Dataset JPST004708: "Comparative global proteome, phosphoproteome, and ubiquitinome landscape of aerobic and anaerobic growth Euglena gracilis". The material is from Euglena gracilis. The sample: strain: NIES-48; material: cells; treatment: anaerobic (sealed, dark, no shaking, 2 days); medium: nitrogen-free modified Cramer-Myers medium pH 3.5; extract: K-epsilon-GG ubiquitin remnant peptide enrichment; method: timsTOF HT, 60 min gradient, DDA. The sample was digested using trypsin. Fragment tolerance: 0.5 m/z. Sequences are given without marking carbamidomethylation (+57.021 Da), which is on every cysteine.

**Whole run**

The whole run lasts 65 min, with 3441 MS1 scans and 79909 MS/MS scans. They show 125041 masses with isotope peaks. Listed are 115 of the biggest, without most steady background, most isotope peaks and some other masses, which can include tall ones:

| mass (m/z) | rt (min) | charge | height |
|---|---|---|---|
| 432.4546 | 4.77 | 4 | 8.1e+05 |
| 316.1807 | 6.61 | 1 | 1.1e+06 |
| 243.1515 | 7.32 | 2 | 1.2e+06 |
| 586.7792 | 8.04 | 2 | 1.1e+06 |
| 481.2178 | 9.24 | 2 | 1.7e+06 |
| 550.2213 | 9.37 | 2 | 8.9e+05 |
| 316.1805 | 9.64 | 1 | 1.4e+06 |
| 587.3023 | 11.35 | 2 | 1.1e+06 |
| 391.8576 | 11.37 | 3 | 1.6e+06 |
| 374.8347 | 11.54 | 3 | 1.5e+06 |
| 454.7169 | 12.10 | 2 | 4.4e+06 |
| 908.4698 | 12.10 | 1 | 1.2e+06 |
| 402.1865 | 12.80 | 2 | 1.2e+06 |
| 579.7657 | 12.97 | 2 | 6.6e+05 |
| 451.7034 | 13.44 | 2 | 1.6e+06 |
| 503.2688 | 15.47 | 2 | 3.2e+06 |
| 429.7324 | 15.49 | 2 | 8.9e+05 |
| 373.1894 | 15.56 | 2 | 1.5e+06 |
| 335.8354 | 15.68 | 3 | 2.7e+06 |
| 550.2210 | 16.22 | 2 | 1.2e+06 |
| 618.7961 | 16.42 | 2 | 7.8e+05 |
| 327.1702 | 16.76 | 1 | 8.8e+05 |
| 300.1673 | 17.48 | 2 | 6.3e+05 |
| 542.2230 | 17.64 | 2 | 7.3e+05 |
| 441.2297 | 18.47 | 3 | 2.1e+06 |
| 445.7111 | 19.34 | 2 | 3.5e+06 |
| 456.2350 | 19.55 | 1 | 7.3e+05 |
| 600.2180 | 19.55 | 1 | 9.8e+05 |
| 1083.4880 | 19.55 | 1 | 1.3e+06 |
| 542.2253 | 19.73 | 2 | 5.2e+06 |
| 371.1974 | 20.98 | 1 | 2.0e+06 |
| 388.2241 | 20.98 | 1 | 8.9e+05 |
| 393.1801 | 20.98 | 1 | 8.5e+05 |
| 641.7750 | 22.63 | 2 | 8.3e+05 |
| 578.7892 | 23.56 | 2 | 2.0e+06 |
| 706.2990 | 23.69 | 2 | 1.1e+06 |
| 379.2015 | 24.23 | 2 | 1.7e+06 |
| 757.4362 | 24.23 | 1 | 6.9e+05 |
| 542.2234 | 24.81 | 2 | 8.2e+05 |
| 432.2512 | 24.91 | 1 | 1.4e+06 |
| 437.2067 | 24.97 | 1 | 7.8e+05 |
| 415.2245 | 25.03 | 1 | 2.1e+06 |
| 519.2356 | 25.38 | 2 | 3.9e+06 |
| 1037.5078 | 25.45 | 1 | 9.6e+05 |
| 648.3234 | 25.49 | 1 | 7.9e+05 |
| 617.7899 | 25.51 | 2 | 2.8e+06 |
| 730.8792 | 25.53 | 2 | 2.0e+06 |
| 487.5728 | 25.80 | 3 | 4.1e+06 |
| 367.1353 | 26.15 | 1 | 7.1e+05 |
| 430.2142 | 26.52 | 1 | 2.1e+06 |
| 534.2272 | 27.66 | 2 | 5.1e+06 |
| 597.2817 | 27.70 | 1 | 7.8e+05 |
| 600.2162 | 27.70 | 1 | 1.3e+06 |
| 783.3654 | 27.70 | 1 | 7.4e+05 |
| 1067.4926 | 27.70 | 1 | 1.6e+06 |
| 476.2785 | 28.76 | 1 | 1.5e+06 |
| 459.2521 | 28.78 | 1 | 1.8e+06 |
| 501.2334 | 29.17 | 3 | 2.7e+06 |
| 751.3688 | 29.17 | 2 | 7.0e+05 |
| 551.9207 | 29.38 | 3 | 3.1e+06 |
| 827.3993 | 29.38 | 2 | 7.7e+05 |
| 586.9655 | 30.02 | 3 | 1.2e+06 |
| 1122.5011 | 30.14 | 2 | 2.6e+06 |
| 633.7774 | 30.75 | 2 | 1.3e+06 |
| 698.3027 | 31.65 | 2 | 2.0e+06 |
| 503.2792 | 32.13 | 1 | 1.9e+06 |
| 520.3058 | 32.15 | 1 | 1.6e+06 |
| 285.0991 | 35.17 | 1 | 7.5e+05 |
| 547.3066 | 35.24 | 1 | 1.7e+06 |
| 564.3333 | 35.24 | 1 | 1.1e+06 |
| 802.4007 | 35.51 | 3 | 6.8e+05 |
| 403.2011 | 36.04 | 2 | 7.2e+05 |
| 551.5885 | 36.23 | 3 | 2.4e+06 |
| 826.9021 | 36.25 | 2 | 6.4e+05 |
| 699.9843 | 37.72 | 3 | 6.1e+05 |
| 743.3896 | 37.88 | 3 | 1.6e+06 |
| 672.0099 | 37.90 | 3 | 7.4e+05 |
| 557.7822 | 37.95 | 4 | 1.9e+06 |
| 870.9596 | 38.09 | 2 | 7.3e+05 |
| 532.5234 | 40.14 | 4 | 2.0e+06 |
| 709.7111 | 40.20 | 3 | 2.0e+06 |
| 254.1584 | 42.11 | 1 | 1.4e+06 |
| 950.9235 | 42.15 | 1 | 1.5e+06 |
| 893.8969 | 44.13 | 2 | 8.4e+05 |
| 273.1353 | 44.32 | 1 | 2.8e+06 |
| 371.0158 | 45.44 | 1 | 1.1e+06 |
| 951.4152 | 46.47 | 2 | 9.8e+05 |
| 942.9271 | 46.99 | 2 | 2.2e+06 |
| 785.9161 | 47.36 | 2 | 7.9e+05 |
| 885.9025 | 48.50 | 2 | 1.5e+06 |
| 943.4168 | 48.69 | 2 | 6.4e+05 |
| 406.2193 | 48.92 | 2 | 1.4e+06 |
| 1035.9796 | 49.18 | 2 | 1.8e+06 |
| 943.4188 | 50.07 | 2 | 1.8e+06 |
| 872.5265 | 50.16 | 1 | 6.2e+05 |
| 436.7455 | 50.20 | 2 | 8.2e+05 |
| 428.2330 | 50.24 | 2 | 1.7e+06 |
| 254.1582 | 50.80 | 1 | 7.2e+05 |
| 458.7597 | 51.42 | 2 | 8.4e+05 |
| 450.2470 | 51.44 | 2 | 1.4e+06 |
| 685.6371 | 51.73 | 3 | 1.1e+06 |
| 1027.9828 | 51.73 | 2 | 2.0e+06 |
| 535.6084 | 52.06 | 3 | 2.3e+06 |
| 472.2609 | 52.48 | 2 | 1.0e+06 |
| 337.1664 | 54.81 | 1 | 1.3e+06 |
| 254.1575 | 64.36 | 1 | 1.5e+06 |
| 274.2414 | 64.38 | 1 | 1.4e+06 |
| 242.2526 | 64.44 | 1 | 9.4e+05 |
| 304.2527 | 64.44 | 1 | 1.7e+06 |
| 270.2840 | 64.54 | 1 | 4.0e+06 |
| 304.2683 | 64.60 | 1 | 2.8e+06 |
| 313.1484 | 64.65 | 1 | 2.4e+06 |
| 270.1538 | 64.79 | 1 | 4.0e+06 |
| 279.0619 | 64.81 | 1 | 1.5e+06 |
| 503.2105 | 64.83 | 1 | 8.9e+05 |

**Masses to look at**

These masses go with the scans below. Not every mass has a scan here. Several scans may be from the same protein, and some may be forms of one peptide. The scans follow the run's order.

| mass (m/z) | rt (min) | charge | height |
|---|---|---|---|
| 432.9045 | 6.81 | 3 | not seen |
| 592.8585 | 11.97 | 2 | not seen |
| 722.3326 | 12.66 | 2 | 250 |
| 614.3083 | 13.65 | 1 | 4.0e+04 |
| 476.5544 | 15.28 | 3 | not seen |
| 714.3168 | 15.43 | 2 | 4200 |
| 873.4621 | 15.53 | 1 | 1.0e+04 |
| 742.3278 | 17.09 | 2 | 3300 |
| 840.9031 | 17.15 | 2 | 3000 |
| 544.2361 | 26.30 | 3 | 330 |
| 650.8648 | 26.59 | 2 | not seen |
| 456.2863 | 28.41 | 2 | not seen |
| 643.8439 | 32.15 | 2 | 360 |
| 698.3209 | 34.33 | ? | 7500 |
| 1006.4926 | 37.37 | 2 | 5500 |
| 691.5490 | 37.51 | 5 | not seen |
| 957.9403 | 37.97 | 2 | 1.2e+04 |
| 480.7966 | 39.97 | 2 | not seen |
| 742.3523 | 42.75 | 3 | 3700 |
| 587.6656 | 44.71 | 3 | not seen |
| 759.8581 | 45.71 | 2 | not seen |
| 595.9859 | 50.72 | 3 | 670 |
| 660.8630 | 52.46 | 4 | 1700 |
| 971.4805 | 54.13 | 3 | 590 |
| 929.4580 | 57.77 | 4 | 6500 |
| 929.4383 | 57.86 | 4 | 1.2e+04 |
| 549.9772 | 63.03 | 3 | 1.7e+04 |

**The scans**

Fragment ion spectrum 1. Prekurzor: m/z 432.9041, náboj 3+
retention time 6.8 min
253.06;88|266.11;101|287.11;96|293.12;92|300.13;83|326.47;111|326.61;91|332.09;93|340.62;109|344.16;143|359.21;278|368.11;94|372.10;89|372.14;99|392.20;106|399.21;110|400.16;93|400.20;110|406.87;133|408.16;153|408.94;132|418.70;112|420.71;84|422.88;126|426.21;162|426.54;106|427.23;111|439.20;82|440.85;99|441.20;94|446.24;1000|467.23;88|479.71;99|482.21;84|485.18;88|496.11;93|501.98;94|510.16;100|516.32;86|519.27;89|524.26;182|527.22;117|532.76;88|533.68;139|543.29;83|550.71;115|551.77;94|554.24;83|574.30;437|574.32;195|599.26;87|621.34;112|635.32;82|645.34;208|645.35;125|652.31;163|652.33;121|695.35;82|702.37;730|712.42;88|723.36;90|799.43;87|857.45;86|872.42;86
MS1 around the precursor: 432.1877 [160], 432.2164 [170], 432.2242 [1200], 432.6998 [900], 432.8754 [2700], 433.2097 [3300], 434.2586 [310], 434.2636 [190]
Proposed peptide: SKQPGPGAQSALR (99%)
Annotated peaks: 326.61 b7^2, 344.16 b3, 359.21 y3, 400.20 y8^2, 426.21 b9^2, 441.20 b4, 446.24 y4, 574.30 y5, 645.34 y6, 652.31 b7, 702.37 y7, 723.36 b8, 799.43 y8

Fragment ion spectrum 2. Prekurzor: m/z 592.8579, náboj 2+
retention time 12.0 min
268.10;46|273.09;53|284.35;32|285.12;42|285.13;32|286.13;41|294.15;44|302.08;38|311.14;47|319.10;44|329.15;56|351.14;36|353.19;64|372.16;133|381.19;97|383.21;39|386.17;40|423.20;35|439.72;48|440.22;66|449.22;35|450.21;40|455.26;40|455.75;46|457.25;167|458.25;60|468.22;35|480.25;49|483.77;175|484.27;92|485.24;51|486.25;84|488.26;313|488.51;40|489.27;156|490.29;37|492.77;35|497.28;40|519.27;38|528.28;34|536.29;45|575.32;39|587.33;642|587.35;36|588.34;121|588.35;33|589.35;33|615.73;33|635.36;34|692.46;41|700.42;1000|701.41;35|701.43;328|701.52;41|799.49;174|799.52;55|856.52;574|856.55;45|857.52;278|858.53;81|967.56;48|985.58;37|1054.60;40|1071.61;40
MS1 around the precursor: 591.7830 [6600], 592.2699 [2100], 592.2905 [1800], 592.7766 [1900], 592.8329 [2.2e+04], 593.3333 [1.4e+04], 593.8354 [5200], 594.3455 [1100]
Proposed peptide: LSQGVIVK(+114.04)AR (99%)
Annotated peaks: 311.14 b3-18, 329.15 b3, 386.17 b4, 457.25 a5, 468.22 b5-17, 488.26 y3, 492.77 y8^2, 536.29 y9^2, 587.33 y4, 700.42 y5, 701.41 y5 M+1, 799.49 y6, 856.52 y7, 967.56 y8-17, 1054.60 y9-17, 1071.61 y9

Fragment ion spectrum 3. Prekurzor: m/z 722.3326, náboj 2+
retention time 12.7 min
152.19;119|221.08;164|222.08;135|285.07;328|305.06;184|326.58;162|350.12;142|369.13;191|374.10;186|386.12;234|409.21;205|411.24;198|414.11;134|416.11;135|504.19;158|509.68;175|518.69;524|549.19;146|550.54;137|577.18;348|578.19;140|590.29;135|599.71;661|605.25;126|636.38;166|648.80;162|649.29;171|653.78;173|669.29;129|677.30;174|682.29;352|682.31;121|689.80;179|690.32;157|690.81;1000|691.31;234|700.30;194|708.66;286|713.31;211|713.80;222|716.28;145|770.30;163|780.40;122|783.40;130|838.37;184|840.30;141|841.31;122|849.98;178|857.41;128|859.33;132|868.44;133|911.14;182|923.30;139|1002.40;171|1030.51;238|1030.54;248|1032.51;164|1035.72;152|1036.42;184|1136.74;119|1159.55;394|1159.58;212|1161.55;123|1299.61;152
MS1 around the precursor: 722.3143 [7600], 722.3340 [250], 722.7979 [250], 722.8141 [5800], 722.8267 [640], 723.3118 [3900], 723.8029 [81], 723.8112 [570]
Proposed peptide: M(+15.99)HEYSGSNLYVK (99%)
Annotated peaks: 285.07 b2, 386.12 a3, 409.21 y3, 414.11 b3, 518.69 b9^2, 549.19 a4, 577.18 b4, 578.19 b4 M+1, 599.71 b10^2, 636.38 y5, 648.80 y11^2, 713.31 prec-18^2, 780.40 y7, 1030.54 y9, 1159.55 y10

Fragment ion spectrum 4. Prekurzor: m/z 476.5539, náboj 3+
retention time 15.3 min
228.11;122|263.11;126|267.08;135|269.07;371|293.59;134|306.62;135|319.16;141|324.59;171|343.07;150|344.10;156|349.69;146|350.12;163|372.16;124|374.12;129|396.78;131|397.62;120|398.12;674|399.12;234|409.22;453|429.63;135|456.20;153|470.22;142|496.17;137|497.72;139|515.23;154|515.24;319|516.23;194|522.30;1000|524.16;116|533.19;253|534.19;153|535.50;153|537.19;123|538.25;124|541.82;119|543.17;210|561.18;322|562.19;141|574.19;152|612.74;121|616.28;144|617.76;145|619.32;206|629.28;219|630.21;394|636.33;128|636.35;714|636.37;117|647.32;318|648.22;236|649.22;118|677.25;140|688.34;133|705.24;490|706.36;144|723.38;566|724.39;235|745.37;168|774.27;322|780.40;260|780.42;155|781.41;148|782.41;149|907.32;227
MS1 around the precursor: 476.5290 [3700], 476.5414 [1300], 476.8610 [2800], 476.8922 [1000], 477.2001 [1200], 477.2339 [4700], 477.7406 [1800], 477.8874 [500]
Against scan 3, the neutral mass is about 16.01 Da lighter. The peaks in common include scan 3's y3, y5 and y7. Shifted by that mass: that scan's b2 to 269.07, b3 to 398.12, b4 to 561.18.
Proposed peptide: MHEYSGSNLYVK (99%)
Annotated peaks: 228.11 y2-18, 269.07 b2, 324.59 b5^2, 396.78 b7^2, 398.12 b3, 399.12 b3 M+1, 409.22 y3, 522.30 y4, 533.19 a4, 543.17 b4-18, 561.18 b4, 562.19 b4 M+1, 619.32 y5-17, 630.21 b5-18, 636.35 y5, 705.24 b6, 706.36 b6 M+1, 723.38 y6, 724.39 y6 M+1, 774.27 b7-18, 780.40 y7

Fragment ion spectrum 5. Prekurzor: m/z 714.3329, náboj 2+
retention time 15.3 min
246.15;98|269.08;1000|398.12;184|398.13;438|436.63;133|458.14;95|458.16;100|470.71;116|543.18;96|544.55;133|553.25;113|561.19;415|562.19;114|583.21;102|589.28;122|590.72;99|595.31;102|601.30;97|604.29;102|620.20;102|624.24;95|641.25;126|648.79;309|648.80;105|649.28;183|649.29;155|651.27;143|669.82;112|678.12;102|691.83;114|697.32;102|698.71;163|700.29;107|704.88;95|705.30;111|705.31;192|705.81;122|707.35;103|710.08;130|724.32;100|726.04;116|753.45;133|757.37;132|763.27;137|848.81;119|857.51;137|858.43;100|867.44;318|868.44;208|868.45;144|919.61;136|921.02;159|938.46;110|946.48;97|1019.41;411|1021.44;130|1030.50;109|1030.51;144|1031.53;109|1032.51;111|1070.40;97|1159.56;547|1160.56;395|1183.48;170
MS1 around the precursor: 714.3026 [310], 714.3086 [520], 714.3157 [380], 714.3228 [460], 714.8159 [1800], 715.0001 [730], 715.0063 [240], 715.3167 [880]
Same neutral mass as scan 4, at another charge and at about the same time. The peaks in common include scan 4's b2, b3 and b4.
Proposed peptide: MHEYSGSNLYVK (99%)
Annotated peaks: 246.15 y2, 269.08 b2, 398.13 b3, 543.18 b4-18, 561.19 b4, 562.19 b4 M+1, 620.20 a5, 648.79 y11^2, 867.44 y8, 868.44 y8 M+1, 1019.41 b9, 1030.51 y9, 1031.53 y9 M+1, 1159.56 y10, 1160.56 y10 M+1

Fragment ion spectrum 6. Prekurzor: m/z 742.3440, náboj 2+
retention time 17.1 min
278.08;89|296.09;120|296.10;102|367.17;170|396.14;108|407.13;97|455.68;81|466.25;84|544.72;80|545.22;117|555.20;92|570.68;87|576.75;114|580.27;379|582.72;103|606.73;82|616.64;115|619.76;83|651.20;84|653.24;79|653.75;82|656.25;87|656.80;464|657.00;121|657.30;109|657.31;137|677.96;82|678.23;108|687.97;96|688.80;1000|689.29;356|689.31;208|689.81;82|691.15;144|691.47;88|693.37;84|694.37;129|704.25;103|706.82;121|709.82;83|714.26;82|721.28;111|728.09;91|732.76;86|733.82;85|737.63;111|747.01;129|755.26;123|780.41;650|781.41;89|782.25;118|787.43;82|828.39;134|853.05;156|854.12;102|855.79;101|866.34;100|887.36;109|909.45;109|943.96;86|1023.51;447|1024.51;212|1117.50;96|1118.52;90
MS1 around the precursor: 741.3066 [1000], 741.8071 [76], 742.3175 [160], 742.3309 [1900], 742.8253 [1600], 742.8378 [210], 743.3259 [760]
Proposed peptide: ETTENESINVGYK (99%)
Annotated peaks: 367.17 y3, 466.25 y4, 576.75 y10^2, 580.27 y5, 677.96 y12^2, 693.37 y6, 704.25 b6, 780.41 y7, 781.41 y7 M+1, 887.36 b8-17, 909.45 y8, 1023.51 y9, 1024.51 y9 M+1, 1117.50 b10

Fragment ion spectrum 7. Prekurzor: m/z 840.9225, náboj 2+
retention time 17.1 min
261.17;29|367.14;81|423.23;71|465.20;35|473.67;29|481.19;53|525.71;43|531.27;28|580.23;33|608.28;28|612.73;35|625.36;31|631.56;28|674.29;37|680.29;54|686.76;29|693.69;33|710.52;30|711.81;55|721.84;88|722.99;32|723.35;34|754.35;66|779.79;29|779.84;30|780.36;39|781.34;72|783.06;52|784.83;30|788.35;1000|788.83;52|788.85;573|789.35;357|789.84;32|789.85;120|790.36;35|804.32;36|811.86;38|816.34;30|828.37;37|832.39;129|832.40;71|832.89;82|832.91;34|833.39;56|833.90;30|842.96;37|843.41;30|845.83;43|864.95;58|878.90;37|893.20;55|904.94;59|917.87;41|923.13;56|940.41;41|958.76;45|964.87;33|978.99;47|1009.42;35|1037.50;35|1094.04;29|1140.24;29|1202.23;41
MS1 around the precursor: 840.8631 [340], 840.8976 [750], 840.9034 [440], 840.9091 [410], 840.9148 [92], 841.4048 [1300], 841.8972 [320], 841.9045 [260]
Proposed peptide: THQNAQTYTNVYIK (90%)
Annotated peaks: 367.14 b3, 423.23 y3, 481.19 b4, 680.29 b6, 721.84 y12^2, 781.34 b7, 832.89 prec-17^2

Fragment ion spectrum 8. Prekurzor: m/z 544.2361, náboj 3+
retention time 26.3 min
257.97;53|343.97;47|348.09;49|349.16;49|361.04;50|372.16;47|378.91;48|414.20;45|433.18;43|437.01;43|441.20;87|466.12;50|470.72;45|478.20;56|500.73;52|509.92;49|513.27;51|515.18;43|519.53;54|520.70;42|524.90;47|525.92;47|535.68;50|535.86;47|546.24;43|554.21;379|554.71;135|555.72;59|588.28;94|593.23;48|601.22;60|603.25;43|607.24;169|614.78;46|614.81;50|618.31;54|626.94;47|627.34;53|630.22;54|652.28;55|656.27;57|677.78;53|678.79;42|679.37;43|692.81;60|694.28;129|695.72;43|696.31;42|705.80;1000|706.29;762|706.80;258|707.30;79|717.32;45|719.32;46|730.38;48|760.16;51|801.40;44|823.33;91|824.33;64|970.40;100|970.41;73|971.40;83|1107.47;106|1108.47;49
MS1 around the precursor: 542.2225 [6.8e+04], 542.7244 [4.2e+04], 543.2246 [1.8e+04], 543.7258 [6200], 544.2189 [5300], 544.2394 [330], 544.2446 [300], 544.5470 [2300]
Proposed peptide: GYGFVHFESEESSR (99%)
Annotated peaks: 478.20 y4, 554.21 y9^2, 607.24 y5, 694.28 y6, 705.80 y12^2, 823.33 y7, 970.40 y8, 1107.47 y9, 1108.47 y9 M+1

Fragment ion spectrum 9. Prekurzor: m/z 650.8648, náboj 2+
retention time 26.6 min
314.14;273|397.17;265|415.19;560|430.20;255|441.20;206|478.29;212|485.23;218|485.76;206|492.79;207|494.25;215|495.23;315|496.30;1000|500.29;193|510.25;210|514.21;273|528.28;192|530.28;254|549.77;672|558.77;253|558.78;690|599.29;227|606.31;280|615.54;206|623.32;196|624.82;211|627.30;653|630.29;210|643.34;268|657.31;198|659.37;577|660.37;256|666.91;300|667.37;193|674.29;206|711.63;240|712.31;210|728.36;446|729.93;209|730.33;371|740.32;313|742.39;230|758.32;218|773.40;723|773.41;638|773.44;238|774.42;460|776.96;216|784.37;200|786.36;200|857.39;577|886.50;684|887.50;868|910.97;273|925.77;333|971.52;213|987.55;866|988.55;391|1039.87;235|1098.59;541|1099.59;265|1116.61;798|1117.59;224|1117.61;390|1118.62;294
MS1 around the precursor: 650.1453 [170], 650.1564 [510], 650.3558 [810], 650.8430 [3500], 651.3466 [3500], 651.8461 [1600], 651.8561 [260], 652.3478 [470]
Proposed peptide: ALETLNYHVIK (99%)
Annotated peaks: 314.14 b3, 397.17 b4-18, 415.19 b4, 478.29 y4-18, 494.25 y8^2, 496.30 y4, 500.29 a5, 510.25 b5-18, 528.28 b5, 558.78 y9^2, 615.54 y10^2, 659.37 y5, 660.37 y5 M+1, 773.40 y6, 886.50 y7, 987.55 y8, 988.55 y8 M+1, 1116.61 y9, 1117.59 y9 M+1

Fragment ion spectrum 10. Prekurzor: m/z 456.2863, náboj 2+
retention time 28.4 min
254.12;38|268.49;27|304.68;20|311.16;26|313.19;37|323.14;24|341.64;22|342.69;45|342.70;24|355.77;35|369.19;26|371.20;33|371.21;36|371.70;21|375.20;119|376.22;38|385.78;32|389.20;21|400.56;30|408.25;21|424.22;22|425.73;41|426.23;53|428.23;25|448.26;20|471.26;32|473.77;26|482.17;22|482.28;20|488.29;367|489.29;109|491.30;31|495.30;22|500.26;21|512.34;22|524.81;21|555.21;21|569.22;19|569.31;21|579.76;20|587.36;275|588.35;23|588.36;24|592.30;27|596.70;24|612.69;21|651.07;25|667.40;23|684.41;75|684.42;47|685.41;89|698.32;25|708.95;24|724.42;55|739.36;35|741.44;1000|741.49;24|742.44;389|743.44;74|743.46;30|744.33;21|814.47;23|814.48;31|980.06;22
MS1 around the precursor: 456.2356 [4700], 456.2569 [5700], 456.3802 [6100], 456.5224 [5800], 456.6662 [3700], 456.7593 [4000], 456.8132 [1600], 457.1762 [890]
Proposed peptide: AVGPVLSIR (99%)
Annotated peaks: 375.20 y3, 376.22 y3 M+1, 424.22 b5, 471.26 y4-17, 488.29 y4, 489.29 y4 M+1, 569.31 y5-18, 587.36 y5, 588.35 y5 M+1, 667.40 y6-17, 684.41 y6, 724.42 y7-17, 741.44 y7

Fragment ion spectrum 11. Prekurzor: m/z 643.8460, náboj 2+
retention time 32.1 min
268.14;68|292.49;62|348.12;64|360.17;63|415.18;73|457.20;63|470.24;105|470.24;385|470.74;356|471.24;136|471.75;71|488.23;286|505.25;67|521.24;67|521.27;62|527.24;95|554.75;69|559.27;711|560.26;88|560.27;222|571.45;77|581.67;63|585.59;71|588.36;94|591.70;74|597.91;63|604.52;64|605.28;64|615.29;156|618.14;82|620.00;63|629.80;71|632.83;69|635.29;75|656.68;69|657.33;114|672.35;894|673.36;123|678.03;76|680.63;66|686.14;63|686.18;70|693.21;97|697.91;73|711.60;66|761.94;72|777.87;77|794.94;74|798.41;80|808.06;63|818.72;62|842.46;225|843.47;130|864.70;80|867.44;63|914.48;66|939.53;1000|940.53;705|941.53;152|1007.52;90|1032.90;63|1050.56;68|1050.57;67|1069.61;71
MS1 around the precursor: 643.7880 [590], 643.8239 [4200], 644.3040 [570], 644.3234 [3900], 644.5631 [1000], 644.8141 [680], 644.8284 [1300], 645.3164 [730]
Proposed peptide: AFEPGLLAQANR (99%)
Annotated peaks: 348.12 b3, 360.17 y3, 470.74 y9^2, 488.23 y4, 559.27 y5, 560.26 y5 M+1, 615.29 b6, 672.35 y6, 673.36 y6 M+1, 842.46 y8, 843.47 y8 M+1, 939.53 y9, 940.53 y9 M+1, 1050.56 y10-18

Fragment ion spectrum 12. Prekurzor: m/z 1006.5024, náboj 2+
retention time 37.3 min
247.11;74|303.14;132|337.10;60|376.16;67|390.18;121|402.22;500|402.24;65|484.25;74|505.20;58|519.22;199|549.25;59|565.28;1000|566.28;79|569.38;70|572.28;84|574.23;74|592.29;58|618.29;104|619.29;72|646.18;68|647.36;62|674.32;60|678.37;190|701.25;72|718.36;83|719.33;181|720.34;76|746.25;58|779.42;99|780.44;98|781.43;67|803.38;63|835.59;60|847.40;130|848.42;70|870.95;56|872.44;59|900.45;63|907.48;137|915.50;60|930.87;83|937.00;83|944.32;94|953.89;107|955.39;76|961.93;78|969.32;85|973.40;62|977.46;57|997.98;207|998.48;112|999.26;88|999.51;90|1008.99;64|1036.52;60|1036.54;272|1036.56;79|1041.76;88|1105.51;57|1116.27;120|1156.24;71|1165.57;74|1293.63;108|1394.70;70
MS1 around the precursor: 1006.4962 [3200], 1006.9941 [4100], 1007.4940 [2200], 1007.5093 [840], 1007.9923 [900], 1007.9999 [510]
Proposed peptide: FIEEVTQEEQTLYVQR (99%)
Annotated peaks: 303.14 y2, 390.18 b3, 402.22 y3, 519.22 b4, 565.28 y4, 566.28 y4 M+1, 618.29 b5, 678.37 y5, 701.25 b6-18, 719.33 b6, 720.34 b6 M+1, 779.42 y6, 847.40 b7, 848.42 b7 M+1, 907.48 y7, 998.48 prec-17^2, 1036.54 y8, 1105.51 b9, 1165.57 y9, 1293.63 y10, 1394.70 y11

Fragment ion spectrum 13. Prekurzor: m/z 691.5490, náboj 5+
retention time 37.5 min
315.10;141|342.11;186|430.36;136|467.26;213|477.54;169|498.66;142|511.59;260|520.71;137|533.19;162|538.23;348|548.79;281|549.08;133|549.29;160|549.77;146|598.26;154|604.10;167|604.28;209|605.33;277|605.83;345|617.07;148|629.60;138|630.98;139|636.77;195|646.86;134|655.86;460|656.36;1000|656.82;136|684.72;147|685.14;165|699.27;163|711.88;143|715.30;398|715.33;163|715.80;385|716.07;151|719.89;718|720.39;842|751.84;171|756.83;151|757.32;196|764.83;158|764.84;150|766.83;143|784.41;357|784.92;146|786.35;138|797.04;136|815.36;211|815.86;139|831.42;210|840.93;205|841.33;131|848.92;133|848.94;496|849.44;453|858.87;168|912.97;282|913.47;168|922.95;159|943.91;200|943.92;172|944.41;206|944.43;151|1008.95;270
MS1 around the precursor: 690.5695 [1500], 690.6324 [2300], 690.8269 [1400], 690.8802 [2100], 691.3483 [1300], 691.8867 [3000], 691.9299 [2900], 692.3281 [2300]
Proposed peptide: AVEECHGKFIEEVTQEEQTLYVQRFQKK (90%)
Annotated peaks: 655.86 y10^2, 715.30 b12^2 or b18^3, 719.89 y11^2, 764.83 b13^2, 784.41 y12^2, 815.36 b14^2, 848.94 y13^2 or y20^3, 912.97 y14^2, 943.91 b16^2

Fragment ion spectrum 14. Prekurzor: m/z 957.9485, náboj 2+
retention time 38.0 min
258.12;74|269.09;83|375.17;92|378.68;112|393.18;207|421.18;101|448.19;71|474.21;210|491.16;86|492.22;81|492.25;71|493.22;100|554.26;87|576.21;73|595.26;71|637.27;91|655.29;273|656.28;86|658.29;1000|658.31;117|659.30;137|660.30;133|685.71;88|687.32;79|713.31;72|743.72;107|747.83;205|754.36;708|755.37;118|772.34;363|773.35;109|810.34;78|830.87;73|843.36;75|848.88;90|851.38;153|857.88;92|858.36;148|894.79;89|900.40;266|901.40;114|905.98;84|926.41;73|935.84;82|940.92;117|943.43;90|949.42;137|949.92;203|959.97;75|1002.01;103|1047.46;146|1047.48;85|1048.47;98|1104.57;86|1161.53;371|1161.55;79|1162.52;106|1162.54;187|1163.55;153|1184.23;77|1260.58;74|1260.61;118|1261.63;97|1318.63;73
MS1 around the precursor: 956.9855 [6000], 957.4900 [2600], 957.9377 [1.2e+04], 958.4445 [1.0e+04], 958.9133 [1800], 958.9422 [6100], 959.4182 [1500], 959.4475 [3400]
Proposed peptide: SLGYAYVNFQNPADAER (99%)
Annotated peaks: 258.12 b3, 375.17 y3, 393.18 a4, 421.18 b4, 474.21 b5-18, 492.22 b5, 637.27 b6-18, 655.29 b6, 656.28 b6 M+1, 658.29 y6, 747.83 y13^2, 754.36 b7, 755.37 b7 M+1, 772.34 y7, 773.35 y7 M+1, 851.38 b8-17, 857.88 y15^2, 900.40 y8, 901.40 y8 M+1, 1047.46 y9, 1161.53 y10, 1260.61 y11, 1261.63 y11 M+1

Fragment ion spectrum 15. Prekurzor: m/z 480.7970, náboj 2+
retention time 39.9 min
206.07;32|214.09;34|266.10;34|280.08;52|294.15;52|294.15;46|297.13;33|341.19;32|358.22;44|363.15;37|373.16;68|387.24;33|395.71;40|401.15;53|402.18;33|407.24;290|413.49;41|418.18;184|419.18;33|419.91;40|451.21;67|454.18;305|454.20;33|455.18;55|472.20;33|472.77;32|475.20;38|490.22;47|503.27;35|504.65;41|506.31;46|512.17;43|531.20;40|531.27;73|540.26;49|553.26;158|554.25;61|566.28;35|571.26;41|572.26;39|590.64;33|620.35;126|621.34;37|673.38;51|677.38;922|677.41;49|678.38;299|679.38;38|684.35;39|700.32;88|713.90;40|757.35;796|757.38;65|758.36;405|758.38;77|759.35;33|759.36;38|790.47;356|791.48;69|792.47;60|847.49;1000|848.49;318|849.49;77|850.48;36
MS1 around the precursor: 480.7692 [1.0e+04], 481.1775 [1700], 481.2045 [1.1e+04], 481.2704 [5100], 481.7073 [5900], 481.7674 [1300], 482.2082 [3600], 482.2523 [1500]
Proposed peptide: LGIGNVFIK (99%)
Annotated peaks: 266.10 b3-18, 341.19 b4, 407.24 y3, 506.31 y4, 620.35 y5, 621.34 y5 M+1, 677.38 y6, 684.35 b7-17, 790.47 y7, 791.48 y7 M+1, 847.49 y8, 848.49 y8 M+1

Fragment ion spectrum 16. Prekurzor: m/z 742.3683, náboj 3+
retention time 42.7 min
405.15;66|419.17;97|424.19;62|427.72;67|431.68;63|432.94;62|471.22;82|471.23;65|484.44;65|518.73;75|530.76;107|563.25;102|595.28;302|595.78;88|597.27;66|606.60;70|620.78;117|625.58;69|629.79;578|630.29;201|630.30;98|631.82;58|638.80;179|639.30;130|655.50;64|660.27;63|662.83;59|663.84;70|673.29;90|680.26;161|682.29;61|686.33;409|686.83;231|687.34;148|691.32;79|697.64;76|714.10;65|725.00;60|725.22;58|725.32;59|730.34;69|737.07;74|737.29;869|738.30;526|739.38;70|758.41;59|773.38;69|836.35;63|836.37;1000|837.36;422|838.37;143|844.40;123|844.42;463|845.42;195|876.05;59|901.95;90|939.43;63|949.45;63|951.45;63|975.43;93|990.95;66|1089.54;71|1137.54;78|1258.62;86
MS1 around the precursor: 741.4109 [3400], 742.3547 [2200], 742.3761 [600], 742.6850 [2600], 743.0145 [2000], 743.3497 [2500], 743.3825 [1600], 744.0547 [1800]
Proposed peptide: TNERPVFPFTSIVGQEEM(+15.99)K (99%)
Annotated peaks: 405.15 y3-18, 419.17 y7^2, 471.22 b8^2, 518.73 y9^2, 595.28 b10^2, 629.79 b11-18^2, 638.80 b11^2, 680.26 y5, 686.33 b12-18^2, 691.32 y12^2, 737.29 y6, 738.30 y6 M+1, 773.38 b14^2, 836.37 y7, 837.36 y7 M+1, 844.42 b7, 845.42 b7 M+1, 901.95 b16^2, 949.45 y8, 1137.54 y10, 1258.62 b11-18

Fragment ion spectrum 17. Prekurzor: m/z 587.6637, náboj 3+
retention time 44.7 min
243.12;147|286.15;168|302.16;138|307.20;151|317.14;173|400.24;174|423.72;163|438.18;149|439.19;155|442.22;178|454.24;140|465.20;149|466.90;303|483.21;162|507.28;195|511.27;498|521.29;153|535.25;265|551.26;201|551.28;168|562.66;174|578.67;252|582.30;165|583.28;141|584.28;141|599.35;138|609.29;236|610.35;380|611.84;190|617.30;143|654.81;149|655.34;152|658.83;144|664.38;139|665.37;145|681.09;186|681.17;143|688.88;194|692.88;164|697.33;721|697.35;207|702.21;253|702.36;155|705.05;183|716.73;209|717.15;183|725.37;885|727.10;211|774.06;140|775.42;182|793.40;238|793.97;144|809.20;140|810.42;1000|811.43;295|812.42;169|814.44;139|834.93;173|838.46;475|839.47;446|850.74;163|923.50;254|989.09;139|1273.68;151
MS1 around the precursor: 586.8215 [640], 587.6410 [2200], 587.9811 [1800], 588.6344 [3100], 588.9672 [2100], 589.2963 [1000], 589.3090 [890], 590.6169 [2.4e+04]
Proposed peptide: DLKPENLLLDVGGHIK (99%)
Annotated peaks: 243.12 y2-17, 454.24 y4 or b4, 511.27 y5, 610.35 y6, 654.81 y12^2 or b12^2, 697.33 b6, 725.37 y7, 793.40 b7-17, 810.42 b7, 811.43 b7 M+1, 838.46 y8, 923.50 b8

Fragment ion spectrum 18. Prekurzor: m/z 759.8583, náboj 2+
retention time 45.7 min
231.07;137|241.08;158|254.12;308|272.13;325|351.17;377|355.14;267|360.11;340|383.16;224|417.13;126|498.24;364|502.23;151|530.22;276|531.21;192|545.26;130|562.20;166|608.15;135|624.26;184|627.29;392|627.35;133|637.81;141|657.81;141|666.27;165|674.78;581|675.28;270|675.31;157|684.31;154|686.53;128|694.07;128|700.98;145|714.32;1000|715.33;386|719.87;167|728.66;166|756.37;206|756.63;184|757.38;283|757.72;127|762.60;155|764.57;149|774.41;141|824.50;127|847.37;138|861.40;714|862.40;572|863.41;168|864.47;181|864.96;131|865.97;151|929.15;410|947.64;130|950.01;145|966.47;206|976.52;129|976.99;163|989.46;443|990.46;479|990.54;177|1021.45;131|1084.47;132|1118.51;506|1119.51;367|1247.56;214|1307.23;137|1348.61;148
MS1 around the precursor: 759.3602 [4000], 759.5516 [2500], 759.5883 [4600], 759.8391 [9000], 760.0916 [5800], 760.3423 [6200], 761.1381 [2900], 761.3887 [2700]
Proposed peptide: GITEEQFSEFFGK (99%)
Annotated peaks: 254.12 b3-18, 272.13 b3, 351.17 y3, 383.16 b4-18, 498.24 y4, 502.23 a5, 530.22 b5, 624.26 y10^2, 627.29 y5, 674.78 y11^2, 714.32 y6, 715.33 y6 M+1, 861.40 y7, 989.46 y8, 1021.45 b9, 1118.51 y9, 1119.51 y9 M+1, 1247.56 y10, 1348.61 y11

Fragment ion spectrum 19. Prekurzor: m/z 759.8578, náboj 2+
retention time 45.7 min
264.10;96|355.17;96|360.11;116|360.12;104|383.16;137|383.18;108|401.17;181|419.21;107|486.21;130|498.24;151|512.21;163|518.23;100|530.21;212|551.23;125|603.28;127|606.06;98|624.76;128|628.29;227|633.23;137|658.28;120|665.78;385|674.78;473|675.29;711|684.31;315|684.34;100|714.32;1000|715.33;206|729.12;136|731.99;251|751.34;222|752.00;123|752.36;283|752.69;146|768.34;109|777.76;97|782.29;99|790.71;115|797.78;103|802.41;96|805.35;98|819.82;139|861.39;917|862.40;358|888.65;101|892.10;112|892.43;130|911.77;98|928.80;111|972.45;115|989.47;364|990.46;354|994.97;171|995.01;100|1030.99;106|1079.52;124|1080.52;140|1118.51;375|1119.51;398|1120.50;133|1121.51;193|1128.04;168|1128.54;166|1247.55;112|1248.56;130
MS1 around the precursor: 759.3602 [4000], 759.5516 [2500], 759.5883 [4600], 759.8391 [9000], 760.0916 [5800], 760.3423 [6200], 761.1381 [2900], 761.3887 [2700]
Same precursor as scan 18 and at about the same time. Shared peaks include that scan's b5, y4, y6, y7, y8, y9 and y10.
Proposed peptide: GITEEQFSEFFGK (99%)
Annotated peaks: 383.16 b4-18, 401.17 b4, 498.24 y4, 512.21 b5-18, 530.21 b5, 658.28 b6, 665.78 y11-18^2, 675.29 y11^2, 714.32 y6, 715.33 y6 M+1, 805.35 b7, 861.39 y7, 862.40 y7 M+1, 892.43 b8, 972.45 y8-17, 989.47 y8, 1118.51 y9, 1247.55 y10

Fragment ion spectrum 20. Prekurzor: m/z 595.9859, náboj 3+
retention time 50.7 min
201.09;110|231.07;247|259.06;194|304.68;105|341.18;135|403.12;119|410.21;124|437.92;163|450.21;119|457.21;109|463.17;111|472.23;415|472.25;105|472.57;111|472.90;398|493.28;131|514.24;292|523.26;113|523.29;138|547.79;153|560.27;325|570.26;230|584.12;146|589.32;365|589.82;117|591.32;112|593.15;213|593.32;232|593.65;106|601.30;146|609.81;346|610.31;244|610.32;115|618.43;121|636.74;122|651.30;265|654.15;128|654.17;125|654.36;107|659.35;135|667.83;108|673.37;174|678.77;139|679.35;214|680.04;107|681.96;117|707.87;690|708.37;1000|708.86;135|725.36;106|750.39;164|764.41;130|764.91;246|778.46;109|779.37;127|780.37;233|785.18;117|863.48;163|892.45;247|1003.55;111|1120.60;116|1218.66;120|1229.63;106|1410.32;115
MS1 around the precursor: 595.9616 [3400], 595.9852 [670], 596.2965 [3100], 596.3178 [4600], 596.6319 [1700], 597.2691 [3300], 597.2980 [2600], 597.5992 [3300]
Proposed peptide: EELPVVNLLQHGYFK (99%)
Annotated peaks: 231.07 a2, 259.06 b2, 457.21 y3, 472.23 y12^3, 514.24 y4, 560.27 y9^2, 609.81 y10^2, 636.74 b11^2, 651.30 y5, 659.35 y11^2, 708.37 y12^2, 764.91 y13^2, 779.37 y6, 892.45 y7, 1218.66 y10

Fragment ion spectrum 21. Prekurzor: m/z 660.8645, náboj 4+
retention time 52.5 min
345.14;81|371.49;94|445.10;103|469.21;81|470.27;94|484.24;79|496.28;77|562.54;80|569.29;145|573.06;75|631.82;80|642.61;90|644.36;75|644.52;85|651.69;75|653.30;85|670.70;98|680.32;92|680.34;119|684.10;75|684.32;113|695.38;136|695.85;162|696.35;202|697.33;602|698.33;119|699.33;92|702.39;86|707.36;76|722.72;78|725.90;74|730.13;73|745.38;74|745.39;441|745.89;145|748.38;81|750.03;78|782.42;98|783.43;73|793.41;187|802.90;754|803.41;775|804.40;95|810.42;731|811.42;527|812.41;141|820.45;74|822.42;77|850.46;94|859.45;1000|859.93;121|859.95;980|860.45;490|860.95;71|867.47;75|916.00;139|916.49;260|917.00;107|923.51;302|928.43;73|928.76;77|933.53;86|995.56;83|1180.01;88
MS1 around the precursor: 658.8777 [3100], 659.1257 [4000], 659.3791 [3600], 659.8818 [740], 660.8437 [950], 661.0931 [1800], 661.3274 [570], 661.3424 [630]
Relative to scan 17, this peptide measures about 879.46 Da heavier. Recurring here: scan 17's b6, b7 and b8.
Proposed peptide: DLKPENLLLDVGGHIKITDFGFAK (99%)
Annotated peaks: 569.29 y5, 653.30 b18^3, 680.34 b6-17, 684.32 y6, 696.35 y13^2, 697.33 b6, 698.33 b6 M+1, 745.39 y14^2, 782.42 a7, 793.41 b7-17, 803.41 y15^2, 810.42 b7, 850.46 y16-18^2, 859.45 y16^2, 916.49 y17^2, 923.51 b8, 928.76 b17^2

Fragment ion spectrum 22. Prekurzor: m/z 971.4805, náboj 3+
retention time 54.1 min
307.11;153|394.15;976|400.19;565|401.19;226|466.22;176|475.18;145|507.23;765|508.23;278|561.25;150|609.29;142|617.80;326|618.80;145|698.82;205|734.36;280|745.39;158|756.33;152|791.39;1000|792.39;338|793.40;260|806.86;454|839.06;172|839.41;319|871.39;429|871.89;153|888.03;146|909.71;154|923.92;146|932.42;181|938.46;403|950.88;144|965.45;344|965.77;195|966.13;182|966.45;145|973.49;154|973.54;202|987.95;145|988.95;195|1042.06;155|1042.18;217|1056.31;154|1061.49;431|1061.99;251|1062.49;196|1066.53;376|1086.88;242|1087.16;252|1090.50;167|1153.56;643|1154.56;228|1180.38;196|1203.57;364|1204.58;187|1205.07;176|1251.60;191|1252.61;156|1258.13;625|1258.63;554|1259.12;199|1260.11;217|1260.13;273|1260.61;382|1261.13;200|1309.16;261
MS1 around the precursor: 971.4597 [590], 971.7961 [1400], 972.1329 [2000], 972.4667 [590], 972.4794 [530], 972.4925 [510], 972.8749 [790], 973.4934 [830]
Proposed peptide: NLHPSIDNQTLYDTFSQFGNILSCK (90%)
Annotated peaks: 307.11 y2, 394.15 y3, 507.23 y4, 508.23 y4 M+1, 617.80 b11^2, 698.82 b12^2, 734.36 y6, 756.33 b13^2, 791.39 y7, 792.39 y7 M+1, 806.86 b14^2, 871.39 b15-18^2, 888.03 y15-18^2, 923.92 b16^2, 938.46 y8, 965.45 prec-18^3, 987.95 b17^2, 1061.49 b18^2, 1066.53 y9, 1090.50 b19^2, 1153.56 y10, 1154.56 y10 M+1, 1203.57 b21^2, 1260.61 b22^2

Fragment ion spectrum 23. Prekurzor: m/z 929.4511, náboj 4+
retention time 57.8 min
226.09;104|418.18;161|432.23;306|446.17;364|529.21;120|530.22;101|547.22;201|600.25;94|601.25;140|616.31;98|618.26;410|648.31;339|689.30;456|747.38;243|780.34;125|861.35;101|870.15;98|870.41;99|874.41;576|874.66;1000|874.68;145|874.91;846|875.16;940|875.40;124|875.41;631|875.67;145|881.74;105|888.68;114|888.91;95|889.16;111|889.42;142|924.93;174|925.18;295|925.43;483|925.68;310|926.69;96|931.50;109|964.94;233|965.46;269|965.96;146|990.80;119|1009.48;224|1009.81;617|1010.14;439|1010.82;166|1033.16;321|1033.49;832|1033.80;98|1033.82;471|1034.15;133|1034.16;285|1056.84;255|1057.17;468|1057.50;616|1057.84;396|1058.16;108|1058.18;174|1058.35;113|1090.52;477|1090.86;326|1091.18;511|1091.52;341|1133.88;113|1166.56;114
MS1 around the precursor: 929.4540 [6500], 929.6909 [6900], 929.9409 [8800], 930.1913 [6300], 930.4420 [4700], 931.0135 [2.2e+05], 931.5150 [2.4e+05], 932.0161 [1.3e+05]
Proposed peptide: YGPQTAAGDLVFGVCHIYASFNDTFVHVTDISGR (90%)
Annotated peaks: 418.18 a4, 432.23 y4, 446.17 b4, 529.21 b5-18 or y5-18, 547.22 y5 or b5, 600.25 b6-18, 601.25 b6-17, 616.31 y11^2, 618.26 b6, 648.31 y6, 689.30 b7, 747.38 y7, 861.35 b9, 881.74 y23^3, 925.18 prec-18^4, 964.94 y17^2, 1009.81 y27^3, 1033.49 y28^3, 1056.84 y29^3 or b29^3, 1090.86 y30^3

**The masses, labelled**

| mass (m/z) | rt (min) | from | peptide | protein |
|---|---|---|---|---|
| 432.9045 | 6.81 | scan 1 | SKQPGPGAQSALR | 40S small subunit ribosomal protein uS11 (A0A7L5NT04) |
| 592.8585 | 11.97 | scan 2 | LSQGVIVK(+114.04)AR | 60S large subunit ribosomal protein uL15 variant 1 (A0A7L5NXZ9) |
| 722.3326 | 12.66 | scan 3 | M(+15.99)HEYSGSNLYVK | PABP1D |
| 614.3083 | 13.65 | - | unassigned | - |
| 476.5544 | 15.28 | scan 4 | MHEYSGSNLYVK | PABP1D |
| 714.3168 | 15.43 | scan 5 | MHEYSGSNLYVK | PABP1D |
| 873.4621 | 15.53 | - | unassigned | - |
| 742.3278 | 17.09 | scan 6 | ETTENESINVGYK | psbA |
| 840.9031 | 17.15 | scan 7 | THQNAQTYTNVYIK | PABP1D |
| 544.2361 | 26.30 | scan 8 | GYGFVHFESEESSR | PABP1D |
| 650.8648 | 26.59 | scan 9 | ALETLNYHVIK | PABP1D |
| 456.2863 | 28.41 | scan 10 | AVGPVLSIR | PABP1D |
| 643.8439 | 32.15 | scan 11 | AFEPGLLAQANR | chlI |
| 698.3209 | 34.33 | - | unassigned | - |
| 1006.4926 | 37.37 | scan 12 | FIEEVTQEEQTLYVQR | PABP1D |
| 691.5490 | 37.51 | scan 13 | AVEECHGKFIEEVTQEEQTLYVQRFQKK | PABP1D |
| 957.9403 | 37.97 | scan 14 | SLGYAYVNFQNPADAER | PABP1D |
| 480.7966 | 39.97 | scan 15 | LGIGNVFIK | PABP1D |
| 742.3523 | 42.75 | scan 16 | TNERPVFPFTSIVGQEEM(+15.99)K | chlI |
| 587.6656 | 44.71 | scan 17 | DLKPENLLLDVGGHIK | EPK2 |
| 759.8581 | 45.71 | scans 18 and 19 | GITEEQFSEFFGK | PABP1D |
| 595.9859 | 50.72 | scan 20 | EELPVVNLLQHGYFK | 60S large subunit ribosomal protein uL15 variant 1 (A0A7L5NXZ9) |
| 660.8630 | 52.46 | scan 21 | DLKPENLLLDVGGHIKITDFGFAK | EPK2 |
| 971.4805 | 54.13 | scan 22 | NLHPSIDNQTLYDTFSQFGNILSCK | PABP1D |
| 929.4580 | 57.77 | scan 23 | YGPQTAAGDLVFGVCHIYASFNDTFVHVTDISGR | 40S small subunit ribosomal protein uS11 (A0A7L5NT04) |
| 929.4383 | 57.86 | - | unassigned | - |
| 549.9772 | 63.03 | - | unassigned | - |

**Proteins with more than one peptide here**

- Scans 1 and 23: 2 peptides of 40S small subunit ribosomal protein uS11 (A0A7L5NT04, Euglena gracilis). These scans cover residues 18-51 and 106-118 of its 152 residues.
- Scans 2 and 20: 2 peptides of 60S large subunit ribosomal protein uL15 variant 1 (A0A7L5NXZ9, Euglena gracilis). These scans cover residues 101-115 and 122-131 of its 152 residues.
- Scans 3, 4, 5, 7, 8, 9, 10, 12, 13, 14, 15, 18, 19 and 22: 11 peptides of Polyadenylate-binding protein (PABP1D, A0AA51UD16, Euglena gracilis). These scans cover residues 29-37, 47-74, 92-125, 136-149, 177-190, 195-207, 239-266 and 285-296 of its 615 residues.
- Scans 11 and 16: 2 peptides of Magnesium-chelatase subunit ChlI (chlI, P31205, Euglena gracilis). These scans cover residues 5-23 and 131-142 of its 348 residues.
- Scans 17 and 21: 2 peptides of cAMP-dependent protein kinase catalytic subunit (EPK2, Q9SXP9, Euglena gracilis). These scans cover residues 145-168 of its 336 residues.